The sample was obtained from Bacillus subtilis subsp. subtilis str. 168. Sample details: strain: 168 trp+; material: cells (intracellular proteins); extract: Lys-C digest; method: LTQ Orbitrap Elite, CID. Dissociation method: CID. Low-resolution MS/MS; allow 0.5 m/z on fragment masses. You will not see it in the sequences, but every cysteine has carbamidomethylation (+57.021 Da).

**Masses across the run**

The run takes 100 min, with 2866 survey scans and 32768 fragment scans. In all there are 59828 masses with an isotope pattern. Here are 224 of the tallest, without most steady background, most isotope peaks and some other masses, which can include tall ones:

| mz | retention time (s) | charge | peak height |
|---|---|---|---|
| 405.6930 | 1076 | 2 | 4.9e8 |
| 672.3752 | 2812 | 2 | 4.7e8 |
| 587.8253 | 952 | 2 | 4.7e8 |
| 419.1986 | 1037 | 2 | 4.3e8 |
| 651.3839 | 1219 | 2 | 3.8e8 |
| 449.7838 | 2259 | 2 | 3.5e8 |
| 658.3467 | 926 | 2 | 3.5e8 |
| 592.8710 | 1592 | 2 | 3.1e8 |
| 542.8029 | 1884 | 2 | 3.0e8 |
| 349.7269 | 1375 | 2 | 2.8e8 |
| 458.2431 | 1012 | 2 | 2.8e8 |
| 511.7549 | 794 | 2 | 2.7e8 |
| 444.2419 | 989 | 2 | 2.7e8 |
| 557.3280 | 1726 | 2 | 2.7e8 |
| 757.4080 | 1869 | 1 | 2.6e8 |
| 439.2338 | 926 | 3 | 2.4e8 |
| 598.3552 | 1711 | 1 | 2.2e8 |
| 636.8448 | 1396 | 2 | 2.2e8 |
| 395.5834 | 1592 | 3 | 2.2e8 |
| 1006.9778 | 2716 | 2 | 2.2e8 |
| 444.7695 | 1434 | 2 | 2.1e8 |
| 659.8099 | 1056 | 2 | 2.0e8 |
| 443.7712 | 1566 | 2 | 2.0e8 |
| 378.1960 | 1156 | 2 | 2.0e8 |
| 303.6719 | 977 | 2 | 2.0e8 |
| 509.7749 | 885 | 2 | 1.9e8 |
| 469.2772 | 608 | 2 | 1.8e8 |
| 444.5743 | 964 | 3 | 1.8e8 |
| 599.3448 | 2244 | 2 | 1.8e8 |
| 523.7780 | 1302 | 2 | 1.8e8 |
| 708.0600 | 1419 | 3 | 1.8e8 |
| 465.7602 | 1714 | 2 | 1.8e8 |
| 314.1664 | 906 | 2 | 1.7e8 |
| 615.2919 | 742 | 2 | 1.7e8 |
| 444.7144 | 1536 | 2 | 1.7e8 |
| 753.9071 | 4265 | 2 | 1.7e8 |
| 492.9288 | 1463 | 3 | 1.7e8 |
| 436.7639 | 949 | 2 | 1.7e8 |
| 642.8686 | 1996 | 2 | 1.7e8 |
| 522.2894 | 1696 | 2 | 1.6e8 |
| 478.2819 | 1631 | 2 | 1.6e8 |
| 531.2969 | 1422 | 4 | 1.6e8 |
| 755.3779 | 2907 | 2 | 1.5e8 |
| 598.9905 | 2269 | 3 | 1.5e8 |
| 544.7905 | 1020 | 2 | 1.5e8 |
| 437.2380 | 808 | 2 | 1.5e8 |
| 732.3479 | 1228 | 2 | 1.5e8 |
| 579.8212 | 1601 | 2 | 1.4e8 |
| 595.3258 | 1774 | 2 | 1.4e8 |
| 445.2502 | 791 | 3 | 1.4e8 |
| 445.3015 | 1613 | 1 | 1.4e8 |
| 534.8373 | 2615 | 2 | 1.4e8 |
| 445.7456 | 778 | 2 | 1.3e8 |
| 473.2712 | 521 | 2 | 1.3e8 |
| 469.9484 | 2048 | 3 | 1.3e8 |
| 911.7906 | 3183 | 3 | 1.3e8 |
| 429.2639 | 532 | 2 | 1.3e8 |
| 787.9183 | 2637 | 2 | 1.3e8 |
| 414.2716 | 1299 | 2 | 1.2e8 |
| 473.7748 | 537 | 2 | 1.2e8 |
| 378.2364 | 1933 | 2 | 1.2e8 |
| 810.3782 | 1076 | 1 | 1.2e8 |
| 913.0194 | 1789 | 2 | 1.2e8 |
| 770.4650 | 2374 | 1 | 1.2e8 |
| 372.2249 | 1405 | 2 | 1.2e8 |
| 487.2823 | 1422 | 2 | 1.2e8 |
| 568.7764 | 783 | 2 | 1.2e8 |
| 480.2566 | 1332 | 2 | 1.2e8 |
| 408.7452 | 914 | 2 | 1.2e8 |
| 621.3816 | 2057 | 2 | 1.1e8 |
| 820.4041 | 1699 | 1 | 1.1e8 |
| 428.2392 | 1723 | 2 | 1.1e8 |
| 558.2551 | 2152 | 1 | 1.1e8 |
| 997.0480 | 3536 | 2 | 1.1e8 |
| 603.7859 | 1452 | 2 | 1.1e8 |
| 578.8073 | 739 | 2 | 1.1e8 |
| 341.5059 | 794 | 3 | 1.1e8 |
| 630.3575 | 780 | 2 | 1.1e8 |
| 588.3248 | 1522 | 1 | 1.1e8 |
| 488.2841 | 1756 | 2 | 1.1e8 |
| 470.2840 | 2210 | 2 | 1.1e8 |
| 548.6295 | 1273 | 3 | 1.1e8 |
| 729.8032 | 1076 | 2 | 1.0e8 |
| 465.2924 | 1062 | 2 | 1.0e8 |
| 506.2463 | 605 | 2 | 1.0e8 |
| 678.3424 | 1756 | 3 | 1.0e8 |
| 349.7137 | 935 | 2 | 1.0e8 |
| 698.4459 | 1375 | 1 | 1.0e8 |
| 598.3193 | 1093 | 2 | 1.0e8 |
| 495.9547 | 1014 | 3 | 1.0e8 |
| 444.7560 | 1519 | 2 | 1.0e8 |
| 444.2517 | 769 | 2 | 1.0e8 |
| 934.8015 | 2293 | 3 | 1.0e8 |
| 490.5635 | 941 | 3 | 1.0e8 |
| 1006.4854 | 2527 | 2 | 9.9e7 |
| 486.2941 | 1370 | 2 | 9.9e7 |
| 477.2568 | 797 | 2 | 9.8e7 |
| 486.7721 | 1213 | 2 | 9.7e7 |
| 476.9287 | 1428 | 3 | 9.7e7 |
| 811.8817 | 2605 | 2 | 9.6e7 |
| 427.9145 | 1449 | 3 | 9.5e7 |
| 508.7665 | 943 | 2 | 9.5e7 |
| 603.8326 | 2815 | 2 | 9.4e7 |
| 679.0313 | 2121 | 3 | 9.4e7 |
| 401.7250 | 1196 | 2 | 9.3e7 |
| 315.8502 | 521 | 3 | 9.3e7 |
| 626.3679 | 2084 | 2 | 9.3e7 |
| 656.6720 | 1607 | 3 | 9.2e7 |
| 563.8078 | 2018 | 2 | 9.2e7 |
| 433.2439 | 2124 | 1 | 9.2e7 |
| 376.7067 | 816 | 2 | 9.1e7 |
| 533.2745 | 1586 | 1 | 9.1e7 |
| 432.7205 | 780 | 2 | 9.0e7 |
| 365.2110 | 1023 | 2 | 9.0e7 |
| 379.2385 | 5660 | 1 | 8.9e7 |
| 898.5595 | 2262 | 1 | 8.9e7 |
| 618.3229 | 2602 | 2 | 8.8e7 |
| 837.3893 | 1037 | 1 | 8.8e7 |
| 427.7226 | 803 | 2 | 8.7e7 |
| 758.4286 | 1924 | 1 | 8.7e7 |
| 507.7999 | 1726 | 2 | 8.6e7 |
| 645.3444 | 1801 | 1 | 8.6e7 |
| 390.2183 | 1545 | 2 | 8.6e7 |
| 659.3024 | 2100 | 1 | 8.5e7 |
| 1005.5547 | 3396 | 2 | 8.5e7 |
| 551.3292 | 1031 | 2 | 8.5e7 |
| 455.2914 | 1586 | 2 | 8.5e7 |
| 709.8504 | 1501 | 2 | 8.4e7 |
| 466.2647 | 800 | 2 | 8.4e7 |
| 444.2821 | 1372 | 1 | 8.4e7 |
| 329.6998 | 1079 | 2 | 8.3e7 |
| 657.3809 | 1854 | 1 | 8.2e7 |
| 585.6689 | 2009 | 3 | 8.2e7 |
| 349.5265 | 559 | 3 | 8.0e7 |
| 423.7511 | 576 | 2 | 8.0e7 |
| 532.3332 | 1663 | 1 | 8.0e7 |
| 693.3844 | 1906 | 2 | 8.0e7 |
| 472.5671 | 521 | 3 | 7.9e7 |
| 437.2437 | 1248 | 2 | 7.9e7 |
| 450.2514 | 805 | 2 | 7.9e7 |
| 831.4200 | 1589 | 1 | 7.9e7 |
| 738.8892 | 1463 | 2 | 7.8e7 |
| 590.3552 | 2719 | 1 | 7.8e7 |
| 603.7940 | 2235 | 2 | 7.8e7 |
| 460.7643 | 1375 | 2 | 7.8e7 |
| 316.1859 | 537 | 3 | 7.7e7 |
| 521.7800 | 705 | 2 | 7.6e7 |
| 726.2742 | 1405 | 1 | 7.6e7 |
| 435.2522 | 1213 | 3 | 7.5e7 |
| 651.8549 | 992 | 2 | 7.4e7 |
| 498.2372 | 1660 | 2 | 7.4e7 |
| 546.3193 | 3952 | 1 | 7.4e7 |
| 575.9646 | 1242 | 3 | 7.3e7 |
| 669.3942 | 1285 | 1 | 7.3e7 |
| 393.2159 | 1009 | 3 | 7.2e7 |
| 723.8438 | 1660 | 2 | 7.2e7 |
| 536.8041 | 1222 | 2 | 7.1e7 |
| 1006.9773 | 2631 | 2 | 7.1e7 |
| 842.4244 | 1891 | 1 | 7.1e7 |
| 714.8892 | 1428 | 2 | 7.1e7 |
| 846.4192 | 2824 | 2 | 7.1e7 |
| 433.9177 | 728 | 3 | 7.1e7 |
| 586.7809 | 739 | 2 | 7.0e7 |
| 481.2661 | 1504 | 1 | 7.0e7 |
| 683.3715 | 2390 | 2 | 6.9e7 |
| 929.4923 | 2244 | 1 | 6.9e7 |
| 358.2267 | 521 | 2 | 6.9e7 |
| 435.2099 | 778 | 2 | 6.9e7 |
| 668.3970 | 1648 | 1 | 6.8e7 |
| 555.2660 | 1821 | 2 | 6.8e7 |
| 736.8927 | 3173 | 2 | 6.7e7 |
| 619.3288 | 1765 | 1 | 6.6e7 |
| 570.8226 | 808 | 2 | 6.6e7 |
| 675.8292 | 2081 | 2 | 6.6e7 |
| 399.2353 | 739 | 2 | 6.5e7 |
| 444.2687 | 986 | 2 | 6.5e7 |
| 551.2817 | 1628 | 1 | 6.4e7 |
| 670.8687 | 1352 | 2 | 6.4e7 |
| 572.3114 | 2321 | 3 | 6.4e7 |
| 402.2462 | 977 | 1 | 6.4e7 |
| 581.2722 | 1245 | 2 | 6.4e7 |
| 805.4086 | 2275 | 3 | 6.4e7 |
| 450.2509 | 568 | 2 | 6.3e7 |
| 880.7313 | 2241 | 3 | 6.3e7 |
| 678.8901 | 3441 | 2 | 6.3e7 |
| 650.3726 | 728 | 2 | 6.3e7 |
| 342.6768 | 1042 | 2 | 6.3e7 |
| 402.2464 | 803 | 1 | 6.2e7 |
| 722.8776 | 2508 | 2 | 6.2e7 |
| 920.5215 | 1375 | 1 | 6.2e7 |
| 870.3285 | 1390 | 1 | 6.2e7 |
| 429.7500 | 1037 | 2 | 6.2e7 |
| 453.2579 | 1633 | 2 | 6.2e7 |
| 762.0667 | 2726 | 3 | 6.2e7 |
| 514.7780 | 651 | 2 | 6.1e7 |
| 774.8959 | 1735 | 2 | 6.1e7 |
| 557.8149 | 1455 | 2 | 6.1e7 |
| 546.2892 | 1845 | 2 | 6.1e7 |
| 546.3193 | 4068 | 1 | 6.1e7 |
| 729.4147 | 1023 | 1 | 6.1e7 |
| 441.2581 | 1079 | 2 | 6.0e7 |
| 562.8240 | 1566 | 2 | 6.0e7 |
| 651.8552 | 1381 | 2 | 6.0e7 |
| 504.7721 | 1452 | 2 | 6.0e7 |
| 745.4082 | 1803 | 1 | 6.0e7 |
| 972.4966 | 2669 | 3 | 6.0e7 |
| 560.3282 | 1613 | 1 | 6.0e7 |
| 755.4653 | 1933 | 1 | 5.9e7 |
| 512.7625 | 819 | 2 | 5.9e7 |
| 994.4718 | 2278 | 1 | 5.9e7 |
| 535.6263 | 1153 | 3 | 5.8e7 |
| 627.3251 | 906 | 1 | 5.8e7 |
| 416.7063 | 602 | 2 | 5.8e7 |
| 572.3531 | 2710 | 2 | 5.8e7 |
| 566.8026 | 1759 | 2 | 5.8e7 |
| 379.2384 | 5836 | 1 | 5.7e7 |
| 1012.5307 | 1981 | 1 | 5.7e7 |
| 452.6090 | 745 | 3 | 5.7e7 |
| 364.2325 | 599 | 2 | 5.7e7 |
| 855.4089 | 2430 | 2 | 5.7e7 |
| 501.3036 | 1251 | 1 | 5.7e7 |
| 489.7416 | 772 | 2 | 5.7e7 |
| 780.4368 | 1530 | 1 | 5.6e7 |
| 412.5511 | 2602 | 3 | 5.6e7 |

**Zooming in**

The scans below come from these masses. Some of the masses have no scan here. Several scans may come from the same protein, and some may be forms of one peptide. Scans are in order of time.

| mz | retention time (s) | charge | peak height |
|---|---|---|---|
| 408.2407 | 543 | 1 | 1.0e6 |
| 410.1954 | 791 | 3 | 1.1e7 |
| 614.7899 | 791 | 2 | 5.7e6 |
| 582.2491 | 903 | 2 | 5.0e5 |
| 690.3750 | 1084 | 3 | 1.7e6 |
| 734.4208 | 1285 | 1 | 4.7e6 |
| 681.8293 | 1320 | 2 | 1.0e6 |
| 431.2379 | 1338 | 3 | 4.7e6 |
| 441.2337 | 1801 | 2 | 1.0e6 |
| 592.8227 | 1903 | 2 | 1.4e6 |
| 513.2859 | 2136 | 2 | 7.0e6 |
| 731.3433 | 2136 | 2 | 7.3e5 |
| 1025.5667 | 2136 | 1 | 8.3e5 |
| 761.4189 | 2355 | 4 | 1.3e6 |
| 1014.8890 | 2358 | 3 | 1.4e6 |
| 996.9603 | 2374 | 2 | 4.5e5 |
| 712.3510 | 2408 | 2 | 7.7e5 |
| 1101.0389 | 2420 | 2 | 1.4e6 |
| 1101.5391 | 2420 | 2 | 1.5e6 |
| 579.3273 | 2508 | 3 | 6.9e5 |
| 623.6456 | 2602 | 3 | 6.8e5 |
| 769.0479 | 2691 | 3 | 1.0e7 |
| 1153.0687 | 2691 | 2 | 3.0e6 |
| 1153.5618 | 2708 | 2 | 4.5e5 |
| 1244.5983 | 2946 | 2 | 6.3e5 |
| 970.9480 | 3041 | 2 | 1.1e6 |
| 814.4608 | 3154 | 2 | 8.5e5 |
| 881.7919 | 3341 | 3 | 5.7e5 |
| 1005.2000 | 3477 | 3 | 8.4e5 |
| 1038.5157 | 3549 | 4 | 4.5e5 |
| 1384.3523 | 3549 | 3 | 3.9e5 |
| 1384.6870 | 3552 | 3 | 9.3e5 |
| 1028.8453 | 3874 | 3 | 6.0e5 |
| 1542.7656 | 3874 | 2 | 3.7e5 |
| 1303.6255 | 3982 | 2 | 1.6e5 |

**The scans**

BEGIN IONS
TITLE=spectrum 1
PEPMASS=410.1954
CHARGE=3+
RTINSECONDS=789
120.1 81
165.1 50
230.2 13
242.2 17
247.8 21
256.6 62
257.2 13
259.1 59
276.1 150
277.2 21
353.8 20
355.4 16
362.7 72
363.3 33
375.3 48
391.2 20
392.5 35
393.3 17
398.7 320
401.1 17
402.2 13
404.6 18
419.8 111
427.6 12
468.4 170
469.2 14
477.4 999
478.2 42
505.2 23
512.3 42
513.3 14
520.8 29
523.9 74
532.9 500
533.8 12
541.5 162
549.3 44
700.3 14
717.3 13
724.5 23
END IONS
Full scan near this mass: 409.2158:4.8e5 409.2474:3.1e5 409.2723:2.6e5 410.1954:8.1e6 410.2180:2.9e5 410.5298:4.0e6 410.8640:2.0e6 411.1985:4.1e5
Assignments: 375.3 y3 +SIR | 512.3 y4 +H | 256.6 y4++ | 724.5 y6 +PD | 362.7 y6++ | 419.8 y7++ +N | 477.4 y8++ +D | 541.5 y9++ +Q | 276.1 b2 +FQ | 391.2 b3 +D | 505.2 b4 +N | 717.3 b6 +PD | 353.8 y6-H2O++ | 468.4 y8-H2O++ | 259.1 b2-NH3 | 120.1 imm F | 513.3 y4 M+1
Best candidate: FQDNPDHSIR
Match confidence: firm, 99%
Other contenders: none

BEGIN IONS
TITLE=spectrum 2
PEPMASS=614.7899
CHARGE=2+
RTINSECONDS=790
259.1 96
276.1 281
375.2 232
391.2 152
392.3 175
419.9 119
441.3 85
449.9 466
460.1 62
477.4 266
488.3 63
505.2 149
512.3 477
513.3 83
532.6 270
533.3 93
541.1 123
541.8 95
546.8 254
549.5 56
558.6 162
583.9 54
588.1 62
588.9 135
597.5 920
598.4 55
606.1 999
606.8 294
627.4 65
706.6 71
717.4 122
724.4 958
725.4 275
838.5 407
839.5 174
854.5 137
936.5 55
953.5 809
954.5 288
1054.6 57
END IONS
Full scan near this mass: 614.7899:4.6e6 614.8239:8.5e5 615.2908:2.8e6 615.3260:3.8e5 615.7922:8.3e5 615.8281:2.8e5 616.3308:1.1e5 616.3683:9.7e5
The same neutral mass as scan 1, in a different charge state and at about the same time. Recurring here: that scan's b2, b3, b4, b6, y3, y4, y6 and y7++.
Assignments: 375.2 y3 +SIR | 512.3 y4 +H | 627.4 y5 +D | 724.4 y6 +P | 838.5 y7 +N | 419.9 y7++ | 953.5 y8 +D | 276.1 b2 +FQ | 391.2 b3 +D | 505.2 b4 +N | 717.4 b6 +PD | 854.5 b7 +H | 1054.6 b9 +SI | 936.5 y8-NH3 | 259.1 b2-NH3 | 488.3 b4-NH3 | 477.4 y8++ or a4 | 606.1 parent-H2O++ | 513.3 y4 M+1 | 725.4 y6 M+1 | 839.5 y7 M+1 | 954.5 y8 M+1
Best candidate: FQDNPDHSIR
Match confidence: firm, 99%
Other contenders: none

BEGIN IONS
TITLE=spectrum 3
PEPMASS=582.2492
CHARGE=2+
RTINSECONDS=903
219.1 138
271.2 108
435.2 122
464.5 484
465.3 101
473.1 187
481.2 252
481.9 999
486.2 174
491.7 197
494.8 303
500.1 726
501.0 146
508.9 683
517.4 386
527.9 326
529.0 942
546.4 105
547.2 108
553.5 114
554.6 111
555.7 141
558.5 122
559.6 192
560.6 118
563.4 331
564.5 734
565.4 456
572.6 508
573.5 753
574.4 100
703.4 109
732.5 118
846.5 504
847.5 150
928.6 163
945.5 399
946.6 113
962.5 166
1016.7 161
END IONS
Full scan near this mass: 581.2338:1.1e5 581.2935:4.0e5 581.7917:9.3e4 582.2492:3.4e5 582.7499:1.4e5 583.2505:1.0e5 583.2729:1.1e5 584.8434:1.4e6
Assignments: 219.1 y2 +AE | 732.5 y7 | 846.5 y8 +N | 703.4 b5 | 945.5 b8 +GGQ | 1016.7 b9 +A | 508.9 b9++ | 928.6 b8-NH3 | 573.5 parent-H2O++ | 847.5 y8 M+1 | 946.6 b8 M+1
Best candidate: WMNRDGGQAE
Match confidence: fair, 80%
Other contenders: none

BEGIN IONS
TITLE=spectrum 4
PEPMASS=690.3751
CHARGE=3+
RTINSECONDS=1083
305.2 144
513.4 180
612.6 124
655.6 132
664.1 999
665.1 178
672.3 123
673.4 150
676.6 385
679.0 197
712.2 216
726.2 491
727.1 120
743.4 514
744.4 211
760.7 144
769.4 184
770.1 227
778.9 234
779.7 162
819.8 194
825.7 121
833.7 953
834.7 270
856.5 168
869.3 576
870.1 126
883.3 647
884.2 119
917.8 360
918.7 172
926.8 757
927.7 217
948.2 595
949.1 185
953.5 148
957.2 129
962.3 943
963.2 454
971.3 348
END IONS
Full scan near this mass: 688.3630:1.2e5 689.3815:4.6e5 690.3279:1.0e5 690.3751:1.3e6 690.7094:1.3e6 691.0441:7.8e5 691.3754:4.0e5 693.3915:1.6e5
Assignments: 305.2 y3 +SAK | 664.1 y12++ | 778.9 y14++ +TE | 957.2 y17++ +LNE | 743.4 b6 | 856.5 b7 +L | 953.5 b8 +P | 612.6 b10++ +RN | 676.6 b11++ +Q | 726.2 b12++ +V | 769.4 b13++ +S | 833.7 b14++ +Q | 883.3 b15++ +V | 926.8 b16++ +S | 962.3 b17++ +A | 513.4 b4 or b13+++ | 744.4 b6 M+1
Best candidate: RLNETELPRNQVSQVSAK
Match confidence: firm, 99%
Other contenders: none

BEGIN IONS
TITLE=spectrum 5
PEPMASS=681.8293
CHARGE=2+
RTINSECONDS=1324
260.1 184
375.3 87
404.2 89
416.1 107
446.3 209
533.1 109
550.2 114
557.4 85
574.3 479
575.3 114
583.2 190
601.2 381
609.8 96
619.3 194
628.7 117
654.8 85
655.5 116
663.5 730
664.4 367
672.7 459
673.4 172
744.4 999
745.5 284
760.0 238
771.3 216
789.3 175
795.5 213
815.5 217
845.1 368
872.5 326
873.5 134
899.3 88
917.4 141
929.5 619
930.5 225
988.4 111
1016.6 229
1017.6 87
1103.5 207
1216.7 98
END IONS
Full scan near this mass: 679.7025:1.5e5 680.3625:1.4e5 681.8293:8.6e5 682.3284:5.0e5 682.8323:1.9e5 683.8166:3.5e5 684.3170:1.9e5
Assignments: 375.3 y3 +DLK | 446.3 y4 +A | 574.3 y5 +Q | 744.4 y7 +GI | 815.5 y8 +A | 872.5 y9 +G | 929.5 y10 +G | 1016.6 y11 +S | 609.8 y13++ +DS | 619.3 b8 | 789.3 b10 +GI | 917.4 b11 +Q | 988.4 b12 +A | 1103.5 b13 +D | 1216.7 b14 +L | 557.4 y5-NH3 | 416.1 b5-H2O | 601.2 b8-H2O | 771.3 b10-H2O | 899.3 b11-H2O | 260.1 b3 or y2 | 672.7 parent-H2O++ | 575.3 y5 M+1 | 745.5 y7 M+1 | 873.5 y9 M+1 | 930.5 y10 M+1 | 1017.6 y11 M+1
Best candidate: GSDSSGGAGIQADLK
Match confidence: firm, 99%
Other contenders: none

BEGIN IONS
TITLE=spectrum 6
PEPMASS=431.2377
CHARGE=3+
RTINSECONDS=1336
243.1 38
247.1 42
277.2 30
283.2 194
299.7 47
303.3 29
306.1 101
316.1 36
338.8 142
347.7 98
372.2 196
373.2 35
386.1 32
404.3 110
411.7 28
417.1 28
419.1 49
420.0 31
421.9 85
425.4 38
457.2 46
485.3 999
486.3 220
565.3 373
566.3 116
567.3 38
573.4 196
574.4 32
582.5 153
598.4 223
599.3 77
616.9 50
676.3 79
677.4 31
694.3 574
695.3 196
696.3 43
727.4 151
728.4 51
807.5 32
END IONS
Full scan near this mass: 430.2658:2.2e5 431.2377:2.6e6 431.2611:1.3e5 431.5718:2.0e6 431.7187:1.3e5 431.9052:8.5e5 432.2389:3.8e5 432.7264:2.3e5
Assignments: 303.3 y2 +RK | 565.3 y4 +MM | 283.2 y4++ | 694.3 y5 +E | 347.7 y5++ | 807.5 y6 +L | 404.3 y6++ | 372.2 b3 +RTN | 485.3 b4 +L | 243.1 b4++ | 598.4 b5 +L | 299.7 b5++ | 727.4 b6 +E | 573.4 b9++ +MMR | 676.3 y5-H2O | 338.8 y5-H2O++ | 373.2 b3 M+1 | 486.3 b4 M+1 | 566.3 y4 M+1 | 599.3 b5 M+1 | 677.4 y5-H2O M+1 | 695.3 y5 M+1 | 728.4 b6 M+1
Best candidate: RTNLLEMMRK
Match confidence: firm, 99%
Other contenders: none

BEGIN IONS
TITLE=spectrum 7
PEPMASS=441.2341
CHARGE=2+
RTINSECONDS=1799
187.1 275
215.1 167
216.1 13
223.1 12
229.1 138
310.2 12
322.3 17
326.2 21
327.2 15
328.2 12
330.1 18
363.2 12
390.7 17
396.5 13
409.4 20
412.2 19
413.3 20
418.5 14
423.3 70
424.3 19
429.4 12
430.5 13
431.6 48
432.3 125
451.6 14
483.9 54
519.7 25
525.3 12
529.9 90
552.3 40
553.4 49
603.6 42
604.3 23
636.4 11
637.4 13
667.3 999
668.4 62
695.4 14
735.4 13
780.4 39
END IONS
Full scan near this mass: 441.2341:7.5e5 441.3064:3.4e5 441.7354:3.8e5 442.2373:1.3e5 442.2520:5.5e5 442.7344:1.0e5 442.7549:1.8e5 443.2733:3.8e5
Assignments: 423.3 y3 +YLK | 552.3 y4 +E | 667.3 y5 +D | 780.4 y6 +L | 215.1 b2 +TL | 604.3 b5-H2O | 187.1 a2 | 432.3 parent-H2O++ | 424.3 y3 M+1 | 668.4 y5 M+1
Best candidate: TLDEYLK
Match confidence: firm, 99%
Other contenders: none

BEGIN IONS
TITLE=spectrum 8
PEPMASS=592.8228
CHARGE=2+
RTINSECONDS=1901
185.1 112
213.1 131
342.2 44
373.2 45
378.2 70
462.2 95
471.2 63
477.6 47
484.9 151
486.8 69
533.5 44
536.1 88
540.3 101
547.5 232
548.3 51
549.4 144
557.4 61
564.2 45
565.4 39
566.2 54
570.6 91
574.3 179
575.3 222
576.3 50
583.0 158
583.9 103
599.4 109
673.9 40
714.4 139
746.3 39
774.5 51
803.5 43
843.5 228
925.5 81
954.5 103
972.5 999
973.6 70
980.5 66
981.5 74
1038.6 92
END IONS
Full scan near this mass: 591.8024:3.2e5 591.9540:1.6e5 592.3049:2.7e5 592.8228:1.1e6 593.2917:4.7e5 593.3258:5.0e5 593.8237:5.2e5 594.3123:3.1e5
Assignments: 373.2 y3 +LLK | 599.4 y5 +PE | 714.4 y6 +D | 843.5 y7 +E | 972.5 y8 +E | 486.8 y8++ | 213.1 b2 +LV | 342.2 b3 +E | 471.2 b4 +E | 925.5 b8 | 1038.6 b9 +L | 954.5 y8-H2O | 185.1 a2 | 973.6 y8 M+1
Best candidate: LVEEDPELLK
Match confidence: firm, 99%
Other contenders: none

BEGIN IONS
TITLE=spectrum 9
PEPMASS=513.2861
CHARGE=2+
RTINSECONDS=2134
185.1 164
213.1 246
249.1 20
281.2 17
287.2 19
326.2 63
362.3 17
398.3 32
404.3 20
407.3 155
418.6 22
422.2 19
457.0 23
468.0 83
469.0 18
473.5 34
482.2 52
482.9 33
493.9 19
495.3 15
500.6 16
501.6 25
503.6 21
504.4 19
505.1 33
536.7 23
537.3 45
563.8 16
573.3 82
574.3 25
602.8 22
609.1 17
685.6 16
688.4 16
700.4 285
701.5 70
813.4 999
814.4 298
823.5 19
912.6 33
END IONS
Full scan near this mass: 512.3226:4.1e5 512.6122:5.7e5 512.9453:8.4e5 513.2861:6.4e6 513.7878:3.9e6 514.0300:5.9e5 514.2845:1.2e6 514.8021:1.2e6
Assignments: 422.2 y3 +QFK | 537.3 y4 +D | 700.4 y5 +Y | 813.4 y6 +I | 407.3 y6++ | 912.6 y7 +V | 457.0 y7++ | 213.1 b2 +LV | 326.2 b3 +I | 404.3 y3-H2O | 398.3 y6-H2O++ | 185.1 a2 | 701.5 y5 M+1 | 814.4 y6 M+1
Best candidate: LVIYDQFK
Match confidence: firm, 99%
Other contenders: none

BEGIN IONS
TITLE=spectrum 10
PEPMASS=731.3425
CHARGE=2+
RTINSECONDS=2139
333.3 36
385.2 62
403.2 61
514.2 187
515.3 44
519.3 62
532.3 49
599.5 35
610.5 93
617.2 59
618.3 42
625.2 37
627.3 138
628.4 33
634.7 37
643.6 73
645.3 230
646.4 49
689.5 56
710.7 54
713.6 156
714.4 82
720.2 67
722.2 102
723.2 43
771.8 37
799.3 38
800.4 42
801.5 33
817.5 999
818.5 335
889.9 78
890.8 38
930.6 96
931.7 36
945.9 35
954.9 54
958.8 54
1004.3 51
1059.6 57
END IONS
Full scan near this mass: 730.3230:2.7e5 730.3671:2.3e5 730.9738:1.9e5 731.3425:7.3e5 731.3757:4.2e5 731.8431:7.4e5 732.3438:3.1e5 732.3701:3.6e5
Assignments: 333.3 y3 +RSA | 519.3 y4 +W | 817.5 y7 +PSN | 930.6 y8 +L | 1059.6 y9 +E | 610.5 y10++ +C | 403.2 b3 +ELC | 532.3 b4 +E | 645.3 b5 +L | 799.3 y7-H2O | 800.4 y7-NH3 | 385.2 b3-H2O | 514.2 b4-H2O | 627.3 b5-H2O | 722.2 parent-H2O++ | 515.3 b4-H2O M+1 | 646.4 b5 M+1 | 818.5 y7 M+1 | 931.7 y8 M+1
Best candidate: ELCELPSNWRSA
Match confidence: firm, 99%
Other contenders: none

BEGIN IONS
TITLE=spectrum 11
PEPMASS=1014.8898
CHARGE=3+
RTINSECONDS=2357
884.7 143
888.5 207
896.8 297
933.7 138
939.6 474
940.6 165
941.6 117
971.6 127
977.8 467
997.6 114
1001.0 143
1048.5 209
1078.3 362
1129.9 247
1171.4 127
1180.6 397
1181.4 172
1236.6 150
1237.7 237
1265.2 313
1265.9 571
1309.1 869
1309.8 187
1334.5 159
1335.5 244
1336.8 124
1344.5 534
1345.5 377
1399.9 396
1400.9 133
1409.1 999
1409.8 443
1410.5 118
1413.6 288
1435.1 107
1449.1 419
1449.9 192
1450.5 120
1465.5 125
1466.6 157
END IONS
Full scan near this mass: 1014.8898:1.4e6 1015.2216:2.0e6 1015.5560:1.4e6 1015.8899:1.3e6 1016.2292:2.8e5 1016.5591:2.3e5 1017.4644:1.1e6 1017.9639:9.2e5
Assignments: 888.5 y10 | 884.7 y18++ | 997.6 y20++ +II | 1048.5 y21++ +T | 1129.9 y22++ +Y | 1180.6 y23++ +T | 1236.6 y24++ +L | 1265.2 y25++ +G | 1309.1 y26++ +S | 1344.5 y27++ +A | 896.8 y27+++ | 1409.1 y28++ +E | 939.6 y28+++ | 1465.5 y29++ +L | 1078.3 b20++ | 1334.5 b26++ | 1413.6 b28++ +SA | 1449.1 b29++ +A
Best candidate: ILEASGLTYTIIRPGGLRNEPGTGTVSAAK
Match confidence: firm, 99%
Other contenders: none

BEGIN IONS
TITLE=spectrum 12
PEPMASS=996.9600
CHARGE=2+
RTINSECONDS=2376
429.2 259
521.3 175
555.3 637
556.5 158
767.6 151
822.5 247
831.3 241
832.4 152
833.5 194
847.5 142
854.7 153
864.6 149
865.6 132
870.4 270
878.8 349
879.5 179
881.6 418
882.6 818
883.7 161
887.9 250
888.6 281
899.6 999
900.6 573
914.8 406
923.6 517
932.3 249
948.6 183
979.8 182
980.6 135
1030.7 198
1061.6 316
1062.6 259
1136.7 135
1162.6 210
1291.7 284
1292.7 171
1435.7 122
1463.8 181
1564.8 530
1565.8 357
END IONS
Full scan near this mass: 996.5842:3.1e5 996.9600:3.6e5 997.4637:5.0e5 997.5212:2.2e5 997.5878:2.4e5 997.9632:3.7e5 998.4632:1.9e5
Assignments: 429.2 y4 | 831.3 y8 | 833.5 b7 | 948.6 b8 +D | 1061.6 b9 +L | 1162.6 b10 +T | 1291.7 b11 +E | 1463.8 b13 +GD | 1564.8 b14 +T | 923.6 b17++ +PIA | 1435.7 a13 | 832.4 y8 M+1 | 1062.6 b9 M+1 | 1292.7 b11 M+1 | 1565.8 b14 M+1
Best candidate: NTENRAFDLTEGDTPIAE
Match confidence: firm, 99%
Other contenders: none

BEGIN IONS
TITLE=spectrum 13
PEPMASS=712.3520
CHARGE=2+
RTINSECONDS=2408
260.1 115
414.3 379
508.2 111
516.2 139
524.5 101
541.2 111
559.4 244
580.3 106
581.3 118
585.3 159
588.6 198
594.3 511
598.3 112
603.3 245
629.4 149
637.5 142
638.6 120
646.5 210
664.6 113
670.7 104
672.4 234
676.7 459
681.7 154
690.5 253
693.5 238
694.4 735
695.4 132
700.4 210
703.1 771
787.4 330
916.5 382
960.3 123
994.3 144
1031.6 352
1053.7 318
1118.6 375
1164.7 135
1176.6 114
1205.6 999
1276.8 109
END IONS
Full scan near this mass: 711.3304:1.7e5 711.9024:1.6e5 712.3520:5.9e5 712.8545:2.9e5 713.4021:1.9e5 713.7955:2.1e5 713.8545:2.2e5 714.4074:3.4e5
Assignments: 260.1 y2 +LK | 559.4 y5 +EAV | 672.4 y6 +I | 787.4 y7 +D | 916.5 y8 +E | 1031.6 y9 +D | 516.2 y9++ | 1118.6 y10 +S | 1205.6 y11 +S | 603.3 y11++ | 1276.8 y12 +A | 508.2 b5 | 994.3 b9 | 594.3 y11-H2O++ | 703.1 parent-H2O++
Best candidate: FASSDEDIEAVLK
Match confidence: firm, 99%
Other contenders: none

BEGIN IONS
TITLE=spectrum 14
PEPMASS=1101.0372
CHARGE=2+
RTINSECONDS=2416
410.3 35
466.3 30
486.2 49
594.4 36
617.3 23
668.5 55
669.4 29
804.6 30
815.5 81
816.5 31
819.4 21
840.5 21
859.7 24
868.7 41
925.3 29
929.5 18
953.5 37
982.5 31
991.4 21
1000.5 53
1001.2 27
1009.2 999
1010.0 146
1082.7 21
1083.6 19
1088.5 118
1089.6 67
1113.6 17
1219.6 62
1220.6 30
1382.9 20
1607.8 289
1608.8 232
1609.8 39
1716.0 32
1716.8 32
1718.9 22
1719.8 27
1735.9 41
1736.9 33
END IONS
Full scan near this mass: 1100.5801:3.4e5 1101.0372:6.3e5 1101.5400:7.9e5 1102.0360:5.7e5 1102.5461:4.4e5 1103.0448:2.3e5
Assignments: 486.2 y4 | 617.3 y5 +M | 819.4 y7 +SD | 991.4 y9 +TA | 1088.5 y10 +P | 1219.6 y11 +M | 1607.8 y14 +PYQ | 804.6 y14++ | 1735.9 y15 +Q | 1009.2 y18++ +PAI | 466.3 b5 | 594.4 b6 +Q | 982.5 b9 +PYQ | 1113.6 b10 +M | 1382.9 b13 +PTA | 1716.0 b16 +SDM | 1089.6 y10 M+1 | 1220.6 y11 M+1 | 1608.8 y14 M+1 | 1716.8 b16 M+1 | 1736.9 y15 M+1
Best candidate: AIPAIQPYQMPTASDMPQNK
Match confidence: firm, 99%
Other contenders: none

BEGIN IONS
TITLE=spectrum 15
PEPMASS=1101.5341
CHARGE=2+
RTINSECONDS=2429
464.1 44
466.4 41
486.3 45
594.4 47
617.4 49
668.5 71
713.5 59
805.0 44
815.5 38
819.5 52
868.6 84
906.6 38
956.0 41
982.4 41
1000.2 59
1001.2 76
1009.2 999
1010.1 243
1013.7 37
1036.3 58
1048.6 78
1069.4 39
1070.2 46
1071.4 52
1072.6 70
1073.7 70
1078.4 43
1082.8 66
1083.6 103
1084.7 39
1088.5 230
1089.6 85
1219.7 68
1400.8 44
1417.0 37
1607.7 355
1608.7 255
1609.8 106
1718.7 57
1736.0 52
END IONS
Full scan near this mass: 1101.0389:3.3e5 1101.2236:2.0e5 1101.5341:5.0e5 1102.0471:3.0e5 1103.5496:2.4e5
Assignments: 486.3 y4 | 617.4 y5 +M | 819.5 y7 +SD | 1088.5 y10 +PTA | 1219.7 y11 +M | 1607.7 y14 +PYQ | 1736.0 y15 +Q | 868.6 y15++ | 1009.2 y18++ +PAI | 466.4 b5 | 594.4 b6 +Q | 1718.7 y15-NH3 | 1000.2 y18-H2O++ | 1089.6 y10 M+1 | 1608.7 y14 M+1
Best candidate: AIPAIQPYQMPTASDMPQNK isolated at M+1
Match confidence: fair, 80%
Other contenders: AIPAIQPYQ[+0.9840]MPTASDMPQNK (speculative, 5%)

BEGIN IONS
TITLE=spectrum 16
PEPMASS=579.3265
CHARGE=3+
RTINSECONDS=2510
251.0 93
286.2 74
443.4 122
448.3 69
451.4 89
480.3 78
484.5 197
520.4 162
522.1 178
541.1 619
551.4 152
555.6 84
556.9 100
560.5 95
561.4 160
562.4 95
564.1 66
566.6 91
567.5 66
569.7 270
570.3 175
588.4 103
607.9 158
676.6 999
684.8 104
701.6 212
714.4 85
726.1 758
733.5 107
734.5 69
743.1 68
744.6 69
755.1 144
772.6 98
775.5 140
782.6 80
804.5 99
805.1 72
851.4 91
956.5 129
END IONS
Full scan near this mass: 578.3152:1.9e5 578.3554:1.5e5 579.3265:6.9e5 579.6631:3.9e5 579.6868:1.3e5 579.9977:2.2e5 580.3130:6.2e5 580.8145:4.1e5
Assignments: 588.4 y5 | 701.6 y6 +L | 772.6 y7 +A | 443.4 y8++ +L | 551.4 y10++ +SE | 607.9 y11++ +I | 676.6 y12++ +H | 451.4 y12+++ | 726.1 y13++ +V | 484.5 y13+++ | 782.6 y14++ +L | 541.1 y15+++ +G | 851.4 b8 | 570.3 y5-H2O | 522.1 b5 or y14+++
Best candidate: DGLVHISELALERVGK
Match confidence: firm, 99%
Other contenders: none

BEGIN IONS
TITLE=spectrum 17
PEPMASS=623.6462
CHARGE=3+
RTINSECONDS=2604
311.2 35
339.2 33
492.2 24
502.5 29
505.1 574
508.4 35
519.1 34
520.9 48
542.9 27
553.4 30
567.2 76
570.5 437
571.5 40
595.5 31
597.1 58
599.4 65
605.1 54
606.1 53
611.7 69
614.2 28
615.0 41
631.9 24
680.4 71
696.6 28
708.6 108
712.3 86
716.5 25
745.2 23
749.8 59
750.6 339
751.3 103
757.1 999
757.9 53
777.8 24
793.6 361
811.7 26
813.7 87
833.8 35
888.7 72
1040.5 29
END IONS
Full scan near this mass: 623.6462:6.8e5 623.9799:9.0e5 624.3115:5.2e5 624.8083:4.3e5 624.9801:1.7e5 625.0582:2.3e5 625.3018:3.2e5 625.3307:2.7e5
Assignments: 567.2 y5 | 680.4 y6 +I | 570.5 y10++ | 708.6 y12++ +YL | 757.1 y13++ +P | 505.1 y13+++ | 813.7 y14++ +L | 595.5 b10++ | 339.2 b3-H2O | 599.4 b5-H2O | 712.3 b6-H2O | 1040.5 b9-H2O
Best candidate: ENLPYLGRDMIN[+0.9840]GTFK
Match confidence: good, 85%
Other contenders: none

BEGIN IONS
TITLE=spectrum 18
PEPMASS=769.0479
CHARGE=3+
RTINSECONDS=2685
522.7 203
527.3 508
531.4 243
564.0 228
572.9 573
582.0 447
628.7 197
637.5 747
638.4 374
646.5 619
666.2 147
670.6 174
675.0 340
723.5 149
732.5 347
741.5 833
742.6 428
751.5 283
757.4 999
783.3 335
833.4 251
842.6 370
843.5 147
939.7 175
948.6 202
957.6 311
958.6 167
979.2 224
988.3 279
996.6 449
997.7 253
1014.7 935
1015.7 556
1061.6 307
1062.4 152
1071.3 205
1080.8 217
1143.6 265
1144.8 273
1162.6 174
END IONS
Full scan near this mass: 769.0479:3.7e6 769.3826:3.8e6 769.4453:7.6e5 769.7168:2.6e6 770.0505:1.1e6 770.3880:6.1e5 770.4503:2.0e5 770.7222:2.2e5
Against scan 12, the neutral mass is about 312.22 Da heavier. The peaks in common include scan 12's b7, b8, b9 and b10. Moved by the same mass: scan 12's y4 to 741.5 (y7 here), y8 to 1143.6 (y11 here).
Assignments: 531.4 y5 | 741.5 y7 +PI | 842.6 y8 +T | 957.6 y9 +D | 1014.7 y10 +G | 1143.6 y11 +E | 833.4 b7 | 948.6 b8 +D | 1061.6 b9 +L | 1162.6 b10 +T | 582.0 b10++ | 646.5 b11++ +E | 675.0 b12++ +G | 732.5 b13++ +D | 783.3 b14++ +T | 988.3 b18++ | 939.7 y9-H2O | 670.6 y13-H2O++ | 637.5 b11-H2O++ | 979.2 b18-H2O++ | 1071.3 b20-H2O++ | 723.5 y7-H2O or b13-H2O++ | 742.6 y7 M+1 | 843.5 y8 M+1 | 958.6 y9 M+1 | 1015.7 y10 M+1 | 1062.4 b9 M+1
Best candidate: NTENRAFDLTEGDTPIAEALK
Match confidence: firm, 99%
Other contenders: none

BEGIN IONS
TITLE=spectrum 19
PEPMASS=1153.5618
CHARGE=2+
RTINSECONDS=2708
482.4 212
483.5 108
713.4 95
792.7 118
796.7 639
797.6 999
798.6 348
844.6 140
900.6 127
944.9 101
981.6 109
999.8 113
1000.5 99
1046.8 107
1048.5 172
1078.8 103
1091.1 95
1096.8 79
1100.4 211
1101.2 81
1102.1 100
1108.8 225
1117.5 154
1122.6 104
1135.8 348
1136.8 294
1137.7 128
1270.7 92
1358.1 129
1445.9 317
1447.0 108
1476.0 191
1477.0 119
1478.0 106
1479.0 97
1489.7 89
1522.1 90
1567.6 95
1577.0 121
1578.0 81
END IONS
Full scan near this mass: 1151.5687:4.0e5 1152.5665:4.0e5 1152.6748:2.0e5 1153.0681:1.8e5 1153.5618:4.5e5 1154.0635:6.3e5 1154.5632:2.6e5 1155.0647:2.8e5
Assignments: nothing assigned
Best candidate: none found

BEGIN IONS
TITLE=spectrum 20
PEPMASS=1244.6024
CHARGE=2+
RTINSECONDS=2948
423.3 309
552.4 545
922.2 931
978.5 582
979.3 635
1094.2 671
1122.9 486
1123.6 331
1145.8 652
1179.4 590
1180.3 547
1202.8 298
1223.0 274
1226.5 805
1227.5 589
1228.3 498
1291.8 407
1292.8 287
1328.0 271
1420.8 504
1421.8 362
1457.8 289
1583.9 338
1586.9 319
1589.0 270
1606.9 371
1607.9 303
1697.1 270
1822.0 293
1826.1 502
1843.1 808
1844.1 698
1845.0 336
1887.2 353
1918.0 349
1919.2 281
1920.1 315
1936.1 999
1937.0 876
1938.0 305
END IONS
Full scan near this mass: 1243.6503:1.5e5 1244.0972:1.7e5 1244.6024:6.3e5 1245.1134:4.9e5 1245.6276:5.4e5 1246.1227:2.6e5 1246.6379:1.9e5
Assignments: 423.3 y3 +YLK | 552.4 y4 +E | 1202.8 y10 | 1843.1 y15 | 922.2 y15++ | 1606.9 b13 | 1936.1 b16 +TLD | 1589.0 b13-H2O | 1918.0 b16-H2O | 1607.9 b13 M+1 | 1844.1 y15 M+1 | 1919.2 b16-H2O M+1 | 1937.0 b16 M+1
Best candidate: ELCELPSNWRSAYTLDEYLK isolated at M+1
Match confidence: good, 90%
Other contenders: none

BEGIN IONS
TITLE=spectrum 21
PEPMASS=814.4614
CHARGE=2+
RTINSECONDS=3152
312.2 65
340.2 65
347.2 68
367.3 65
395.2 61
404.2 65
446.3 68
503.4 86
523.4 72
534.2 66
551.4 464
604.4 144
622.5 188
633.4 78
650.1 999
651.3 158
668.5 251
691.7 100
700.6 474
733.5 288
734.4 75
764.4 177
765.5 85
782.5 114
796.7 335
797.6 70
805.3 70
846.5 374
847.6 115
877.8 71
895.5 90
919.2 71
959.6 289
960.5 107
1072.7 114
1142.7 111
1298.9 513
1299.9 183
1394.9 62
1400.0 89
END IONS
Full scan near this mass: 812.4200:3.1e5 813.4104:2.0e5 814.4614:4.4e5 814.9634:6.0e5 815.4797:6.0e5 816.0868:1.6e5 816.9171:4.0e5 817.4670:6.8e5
Assignments: 347.2 y3 +ISK | 446.3 y4 +V | 503.4 y5 +G | 604.4 y6 +T | 733.5 y7 +E | 367.3 y7++ | 846.5 y8 +L | 959.6 y9 +L | 1072.7 y10 +L | 1298.9 y12 +PE | 650.1 y12++ | 1400.0 y13 +T | 700.6 y13++ | 782.5 b7 | 895.5 b8 +L | 1394.9 b13 | 691.7 y13-H2O++ | 312.2 b3-H2O | 764.4 b7-H2O | 734.4 y7 M+1 | 765.5 b7-H2O M+1 | 847.6 y8 M+1 | 960.5 y9 M+1 | 1299.9 y12 M+1
Best candidate: EVTPELLLETGVISK
Match confidence: firm, 99%
Other contenders: none

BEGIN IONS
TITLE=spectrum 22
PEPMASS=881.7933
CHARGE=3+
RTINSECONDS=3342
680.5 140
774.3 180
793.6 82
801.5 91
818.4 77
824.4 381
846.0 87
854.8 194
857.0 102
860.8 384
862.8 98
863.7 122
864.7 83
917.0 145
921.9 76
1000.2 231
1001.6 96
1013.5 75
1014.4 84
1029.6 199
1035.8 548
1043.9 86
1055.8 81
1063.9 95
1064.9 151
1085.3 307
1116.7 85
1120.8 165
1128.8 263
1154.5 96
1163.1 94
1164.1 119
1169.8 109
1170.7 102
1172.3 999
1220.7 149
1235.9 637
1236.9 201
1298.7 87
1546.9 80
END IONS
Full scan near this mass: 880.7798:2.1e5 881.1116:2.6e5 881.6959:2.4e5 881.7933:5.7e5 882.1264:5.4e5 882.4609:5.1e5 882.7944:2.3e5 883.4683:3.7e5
Assignments: 801.5 y9 | 1116.7 y12 +EAD | 1035.8 y21++ | 1085.3 y22++ +V | 1128.8 y23++ +S | 1172.3 y24++ +S | 921.9 b19++ | 1043.9 b22++ +GVS | 1164.1 b25++ +GAI | 1220.7 b26++ +I | 1000.2 y20++ or b21++
Best candidate: SGGVSSVADLEALARNEADGVSGAIIGK
Match confidence: good, 90%
Other contenders: none

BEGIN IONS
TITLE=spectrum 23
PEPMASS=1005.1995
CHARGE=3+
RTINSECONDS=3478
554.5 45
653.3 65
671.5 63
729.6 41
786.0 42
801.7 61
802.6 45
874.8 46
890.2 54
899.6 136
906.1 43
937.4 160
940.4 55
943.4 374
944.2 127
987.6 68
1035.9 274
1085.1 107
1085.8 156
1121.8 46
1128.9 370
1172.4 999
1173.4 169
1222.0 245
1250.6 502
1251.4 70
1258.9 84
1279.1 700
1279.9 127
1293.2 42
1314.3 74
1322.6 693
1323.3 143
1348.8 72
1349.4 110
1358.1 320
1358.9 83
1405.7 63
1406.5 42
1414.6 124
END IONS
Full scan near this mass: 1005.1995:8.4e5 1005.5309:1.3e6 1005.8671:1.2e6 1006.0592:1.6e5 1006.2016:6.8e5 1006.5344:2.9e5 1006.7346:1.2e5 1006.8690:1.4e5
Compared with scan 22, the neutral mass is about 370.22 Da heavier. Recurring here: scan 22's y9, y21++, y22++, y23++ and y24++. Moved by the same mass, divided by the ion's charge: scan 22's b25++ to 1349.4 (b29++ here).
Assignments: 801.7 y9 | 987.6 y11 +AD | 729.6 y15++ | 786.0 y16++ +L | 1035.9 y21++ | 1085.1 y22++ +V | 1128.9 y23++ +S | 1172.4 y24++ +S | 1222.0 y25++ +V | 1250.6 y26++ +G | 1279.1 y27++ +G | 1322.6 y28++ +S | 1358.1 y29++ +A | 1414.6 y30++ +I | 943.4 y30+++ | 671.5 b8 | 1349.4 b29++ | 1348.8 y29-H2O++ | 653.3 b8-H2O | 899.6 y10-NH3 or y29-H2O+++
Best candidate: SVIASGGVSSVADLEALARNEADGVSGAIIGK
Match confidence: firm, 99%
Other contenders: none

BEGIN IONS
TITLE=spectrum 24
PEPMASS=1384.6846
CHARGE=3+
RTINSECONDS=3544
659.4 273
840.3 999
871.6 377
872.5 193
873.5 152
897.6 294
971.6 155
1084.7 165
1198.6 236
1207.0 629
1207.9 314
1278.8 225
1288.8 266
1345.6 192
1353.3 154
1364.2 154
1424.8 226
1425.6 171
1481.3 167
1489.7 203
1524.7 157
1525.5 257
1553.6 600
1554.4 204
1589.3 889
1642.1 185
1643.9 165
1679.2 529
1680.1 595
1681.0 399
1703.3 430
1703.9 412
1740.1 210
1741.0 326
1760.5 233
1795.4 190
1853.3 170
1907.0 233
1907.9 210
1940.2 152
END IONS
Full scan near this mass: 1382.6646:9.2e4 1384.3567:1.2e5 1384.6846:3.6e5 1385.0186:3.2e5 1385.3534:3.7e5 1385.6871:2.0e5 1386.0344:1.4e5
Assignments: 659.4 y5 | 871.6 y7 +PD | 1198.6 y10 +VEV | 1680.1 y15 | 1207.0 y21++ | 1288.8 y22++ +Y | 1345.6 y23++ +N | 897.6 y23+++ | 1424.8 y25++ +SA | 1489.7 y26++ +E | 1524.7 y27++ +A | 1553.6 y28++ +G | 1703.3 y31++ +TQA | 1795.4 y33++ +AI | 1740.1 b17 | 1643.9 y30-H2O++ | 872.5 y7 M+1 | 1681.0 y15 M+1
Best candidate: STLFNAITQAGAESANYPFCTIDPN[+0.9840]VGIVEVPDDRLQK
Match confidence: speculative, 35%
Other contenders: STLFNAITQAGAESAN[+0.9840]YPFCTIDPNVGIVEVPDDRLQK (speculative, 20%); STLFNAITQAGAESANYPFCTIDPNVGIVEVPDDRLQ[+0.9840]K (speculative, 10%)

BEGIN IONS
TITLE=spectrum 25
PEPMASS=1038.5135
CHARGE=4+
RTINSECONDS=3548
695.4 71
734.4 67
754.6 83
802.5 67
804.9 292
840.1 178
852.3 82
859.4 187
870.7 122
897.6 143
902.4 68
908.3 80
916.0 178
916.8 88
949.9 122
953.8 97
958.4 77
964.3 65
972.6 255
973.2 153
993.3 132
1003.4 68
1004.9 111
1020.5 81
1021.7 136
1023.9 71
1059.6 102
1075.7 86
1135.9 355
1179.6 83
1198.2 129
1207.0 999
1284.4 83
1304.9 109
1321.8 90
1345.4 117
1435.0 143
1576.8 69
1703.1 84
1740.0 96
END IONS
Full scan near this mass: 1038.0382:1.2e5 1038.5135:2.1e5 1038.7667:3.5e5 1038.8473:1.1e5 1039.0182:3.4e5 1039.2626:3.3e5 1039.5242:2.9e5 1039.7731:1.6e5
Assignments: 734.4 y13++ | 840.1 y15++ +PN | 1004.9 y18++ +TID | 1207.0 y21++ +PFC | 804.9 y21+++ | 859.4 y22+++ +Y | 1345.4 y23++ +N | 949.9 y25+++ +SA | 1059.6 y29+++ | 1703.1 y31++ +TQ | 1135.9 y31+++ | 1284.4 y35+++ | 1321.8 y36+++ +L | 1304.9 b13 | 1576.8 b16 +SAN | 1740.0 b17 +Y | 870.7 b17++ | 1179.6 b22++ | 1075.7 y19-H2O++ | 897.6 y16++ or y23+++
Best candidate: STLFNAITQAGAESANYPFCTIDPNVGIVEVPDDRLQK
Match confidence: good, 90%
Other contenders: none

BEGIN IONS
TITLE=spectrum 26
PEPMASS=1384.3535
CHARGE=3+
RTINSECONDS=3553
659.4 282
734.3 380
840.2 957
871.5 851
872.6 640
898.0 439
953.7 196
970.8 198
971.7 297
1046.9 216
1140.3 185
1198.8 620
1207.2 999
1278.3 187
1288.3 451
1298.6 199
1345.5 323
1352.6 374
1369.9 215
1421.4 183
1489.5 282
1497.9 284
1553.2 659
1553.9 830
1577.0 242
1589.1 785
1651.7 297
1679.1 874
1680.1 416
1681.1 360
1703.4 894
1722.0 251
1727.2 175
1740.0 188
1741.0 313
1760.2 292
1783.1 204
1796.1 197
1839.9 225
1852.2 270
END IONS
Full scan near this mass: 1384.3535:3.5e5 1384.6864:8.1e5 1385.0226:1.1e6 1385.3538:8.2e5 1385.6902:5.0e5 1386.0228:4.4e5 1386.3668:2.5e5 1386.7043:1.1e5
The same neutral mass as scan 25, at another charge and at about the same time. Recurring here: scan 25's b16, b17, y15++ and y23++.
Assignments: 659.4 y5 | 871.5 y7 +PD | 970.8 y8 +V | 1198.8 y10 +VE | 1679.1 y15 | 840.2 y15++ | 1288.3 y22++ | 1345.5 y23++ +N | 1553.2 y28++ | 1852.2 y34++ | 1577.0 b16 | 1740.0 b17 +Y | 953.7 y8-NH3 | 1722.0 b17-H2O | 1680.1 y15 M+1
Best candidate: STLFNAITQAGAESANYPFCTIDPNVGIVEVPDDRLQK
Match confidence: good, 90%
Other contenders: none

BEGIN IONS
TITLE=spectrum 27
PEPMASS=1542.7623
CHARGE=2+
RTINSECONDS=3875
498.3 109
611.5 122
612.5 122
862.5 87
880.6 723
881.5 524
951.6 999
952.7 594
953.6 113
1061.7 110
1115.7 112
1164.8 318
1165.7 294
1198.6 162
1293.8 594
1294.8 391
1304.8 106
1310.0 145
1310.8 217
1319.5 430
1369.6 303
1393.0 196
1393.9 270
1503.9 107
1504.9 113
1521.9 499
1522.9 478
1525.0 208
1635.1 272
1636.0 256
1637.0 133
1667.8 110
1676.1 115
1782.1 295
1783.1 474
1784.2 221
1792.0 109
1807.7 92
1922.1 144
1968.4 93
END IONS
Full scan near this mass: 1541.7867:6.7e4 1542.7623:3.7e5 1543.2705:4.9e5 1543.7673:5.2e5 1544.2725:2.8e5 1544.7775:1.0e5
Assignments: 498.3 y4 | 611.5 y5 +L | 880.6 y8 +PTA | 951.6 y9 +A | 1164.8 y11 +NV | 1293.8 y12 +E | 1393.0 y13 +V | 1521.9 y14 +E | 1635.1 y15 +I | 1782.1 y16 +F | 1968.4 y17 +W | 1369.6 y25++ | 1792.0 b16 | 1503.9 y14-H2O | 1504.9 y14-NH3 | 1061.7 y19-H2O++ | 1310.0 y24-H2O++ | 1676.1 b15-NH3 | 881.5 y8 M+1 | 952.7 y9 M+1 | 1165.7 y11 M+1 | 1294.8 y12 M+1 | 1522.9 y14 M+1 | 1636.0 y15 M+1
Best candidate: YAITPNVDADGWFIEVENVAPTALYTSK
Match confidence: good, 90%
Other contenders: none

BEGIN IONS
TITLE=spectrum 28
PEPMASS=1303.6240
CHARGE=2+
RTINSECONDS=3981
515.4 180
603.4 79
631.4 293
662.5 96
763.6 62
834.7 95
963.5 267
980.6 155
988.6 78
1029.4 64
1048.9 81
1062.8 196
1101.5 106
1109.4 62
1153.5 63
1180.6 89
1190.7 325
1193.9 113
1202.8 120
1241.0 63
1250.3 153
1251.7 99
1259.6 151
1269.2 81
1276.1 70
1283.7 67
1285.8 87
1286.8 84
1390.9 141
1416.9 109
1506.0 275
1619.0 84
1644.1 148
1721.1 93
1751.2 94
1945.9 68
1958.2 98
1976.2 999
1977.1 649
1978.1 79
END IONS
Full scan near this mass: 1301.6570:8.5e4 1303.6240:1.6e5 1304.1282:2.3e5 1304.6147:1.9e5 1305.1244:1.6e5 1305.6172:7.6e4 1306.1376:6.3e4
Assignments: 515.4 y5 | 662.5 y6 +F | 763.6 y7 +T | 834.7 y8 +A | 963.5 y9 +E | 1062.8 y10 +V | 1190.7 y11 +Q | 1390.9 y13 +SI | 1506.0 y14 +D | 1619.0 y15 +L | 1976.2 y18 +PEM | 631.4 b6 | 988.6 b9 +PEM | 1101.5 b10 +L | 1416.9 b13 +DSI | 1644.1 b15 +QV | 1029.4 y19-H2O++ | 603.4 a6 | 1285.8 b12-H2O or y12-H2O | 1977.1 y18 M+1
Best candidate: DVMEGVPEMLDSIQVEATFPDGVK
Match confidence: good, 90%
Other contenders: none

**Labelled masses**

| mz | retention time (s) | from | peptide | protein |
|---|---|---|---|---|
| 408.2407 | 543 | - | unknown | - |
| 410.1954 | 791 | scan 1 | FQDNPDHSIR | yhfK |
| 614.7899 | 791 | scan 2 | FQDNPDHSIR | yhfK |
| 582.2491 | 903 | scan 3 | WMNRDGGQAE (uncertain) | purK, if the peptide is right |
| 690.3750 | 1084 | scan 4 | RLNETELPRNQVSQVSAK | pyrAA |
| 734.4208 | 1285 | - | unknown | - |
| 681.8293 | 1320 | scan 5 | GSDSSGGAGIQADLK | pdxK |
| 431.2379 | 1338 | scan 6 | RTNLLEMMRK | dhbB |
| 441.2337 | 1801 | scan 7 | TLDEYLK | pyrAA |
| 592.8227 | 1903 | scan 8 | LVEEDPELLK | purK |
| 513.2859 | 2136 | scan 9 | LVIYDQFK | yycD |
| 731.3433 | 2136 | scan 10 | ELCELPSNWRSA | pyrAA |
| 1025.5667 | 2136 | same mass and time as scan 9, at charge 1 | LVIYDQFK | yycD |
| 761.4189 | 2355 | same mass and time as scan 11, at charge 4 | ILEASGLTYTIIRPGGLRNEPGTGTVSAAK | yhfK |
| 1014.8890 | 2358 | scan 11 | ILEASGLTYTIIRPGGLRNEPGTGTVSAAK | yhfK |
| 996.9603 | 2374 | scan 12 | NTENRAFDLTEGDTPIAE | yhfK |
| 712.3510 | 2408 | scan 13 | FASSDEDIEAVLK | pyrAA |
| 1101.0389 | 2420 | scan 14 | AIPAIQPYQMPTASDMPQNK | dhbB |
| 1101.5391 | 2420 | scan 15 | AIPAIQPYQMPTASDMPQNK isolated at M+1 (modification uncertain) | dhbB |
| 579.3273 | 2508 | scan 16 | DGLVHISELALERVGK | pnp |
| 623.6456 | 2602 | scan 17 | ENLPYLGRDMIN[+0.9840]GTFK | azoR1 |
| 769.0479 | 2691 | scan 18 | NTENRAFDLTEGDTPIAEALK | yhfK |
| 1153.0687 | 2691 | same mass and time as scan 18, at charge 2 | NTENRAFDLTEGDTPIAEALK | yhfK |
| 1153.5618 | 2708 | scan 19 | unknown | - |
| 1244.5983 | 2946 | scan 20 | ELCELPSNWRSAYTLDEYLK isolated at M+1 | pyrAA |
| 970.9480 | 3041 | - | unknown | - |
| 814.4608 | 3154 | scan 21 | EVTPELLLETGVISK | rplO |
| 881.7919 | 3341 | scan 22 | SGGVSSVADLEALARNEADGVSGAIIGK | hisA |
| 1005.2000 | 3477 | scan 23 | SVIASGGVSSVADLEALARNEADGVSGAIIGK | hisA |
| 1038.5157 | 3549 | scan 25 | STLFNAITQAGAESANYPFCTIDPNVGIVEVPDDRLQK | ychF |
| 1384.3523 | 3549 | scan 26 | STLFNAITQAGAESANYPFCTIDPNVGIVEVPDDRLQK | ychF |
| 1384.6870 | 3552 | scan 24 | STLFNAITQAGAESANYPFCTIDPN[+0.9840]VGIVEVPDDRLQK (only a guess) | ychF, if the peptide is right |
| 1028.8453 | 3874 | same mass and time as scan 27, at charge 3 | YAITPNVDADGWFIEVENVAPTALYTSK | yycD |
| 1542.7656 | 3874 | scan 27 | YAITPNVDADGWFIEVENVAPTALYTSK | yycD |
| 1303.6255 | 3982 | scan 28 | DVMEGVPEMLDSIQVEATFPDGVK | ureA |

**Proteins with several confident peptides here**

- Scans 1, 2, 11, 12 and 18: 4 peptides of Uncharacterized sugar epimerase YhfK (yhfK, O07609). These scans cover residues 20-29, 139-168 and 192-212 of its 214 residues.
- Scans 4, 7, 10, 13 and 20: 5 peptides of Carbamoyl phosphate synthase pyrimidine-specific small chain (pyrAA, P25993). These scans cover residues 82-101 and 130-160 of its 364 residues.
- Scans 6, 14 and 15: 2 peptides of Isochorismatase (dhbB, P45743). These scans cover residues 2-21 and 131-140 of its 312 residues.
- Scans 9 and 27: 2 peptides of Uncharacterized protein YycD (yycD, P37480). These scans cover residues 5-32 and 51-58 of its 66 residues.
- Scans 22 and 23: 2 peptides of 1-(5-phosphoribosyl)-5-[(5-phosphoribosylamino)methylideneamino] imidazole-4-carboxamide isomerase (hisA, O35006). These scans cover residues 195-226 of its 245 residues.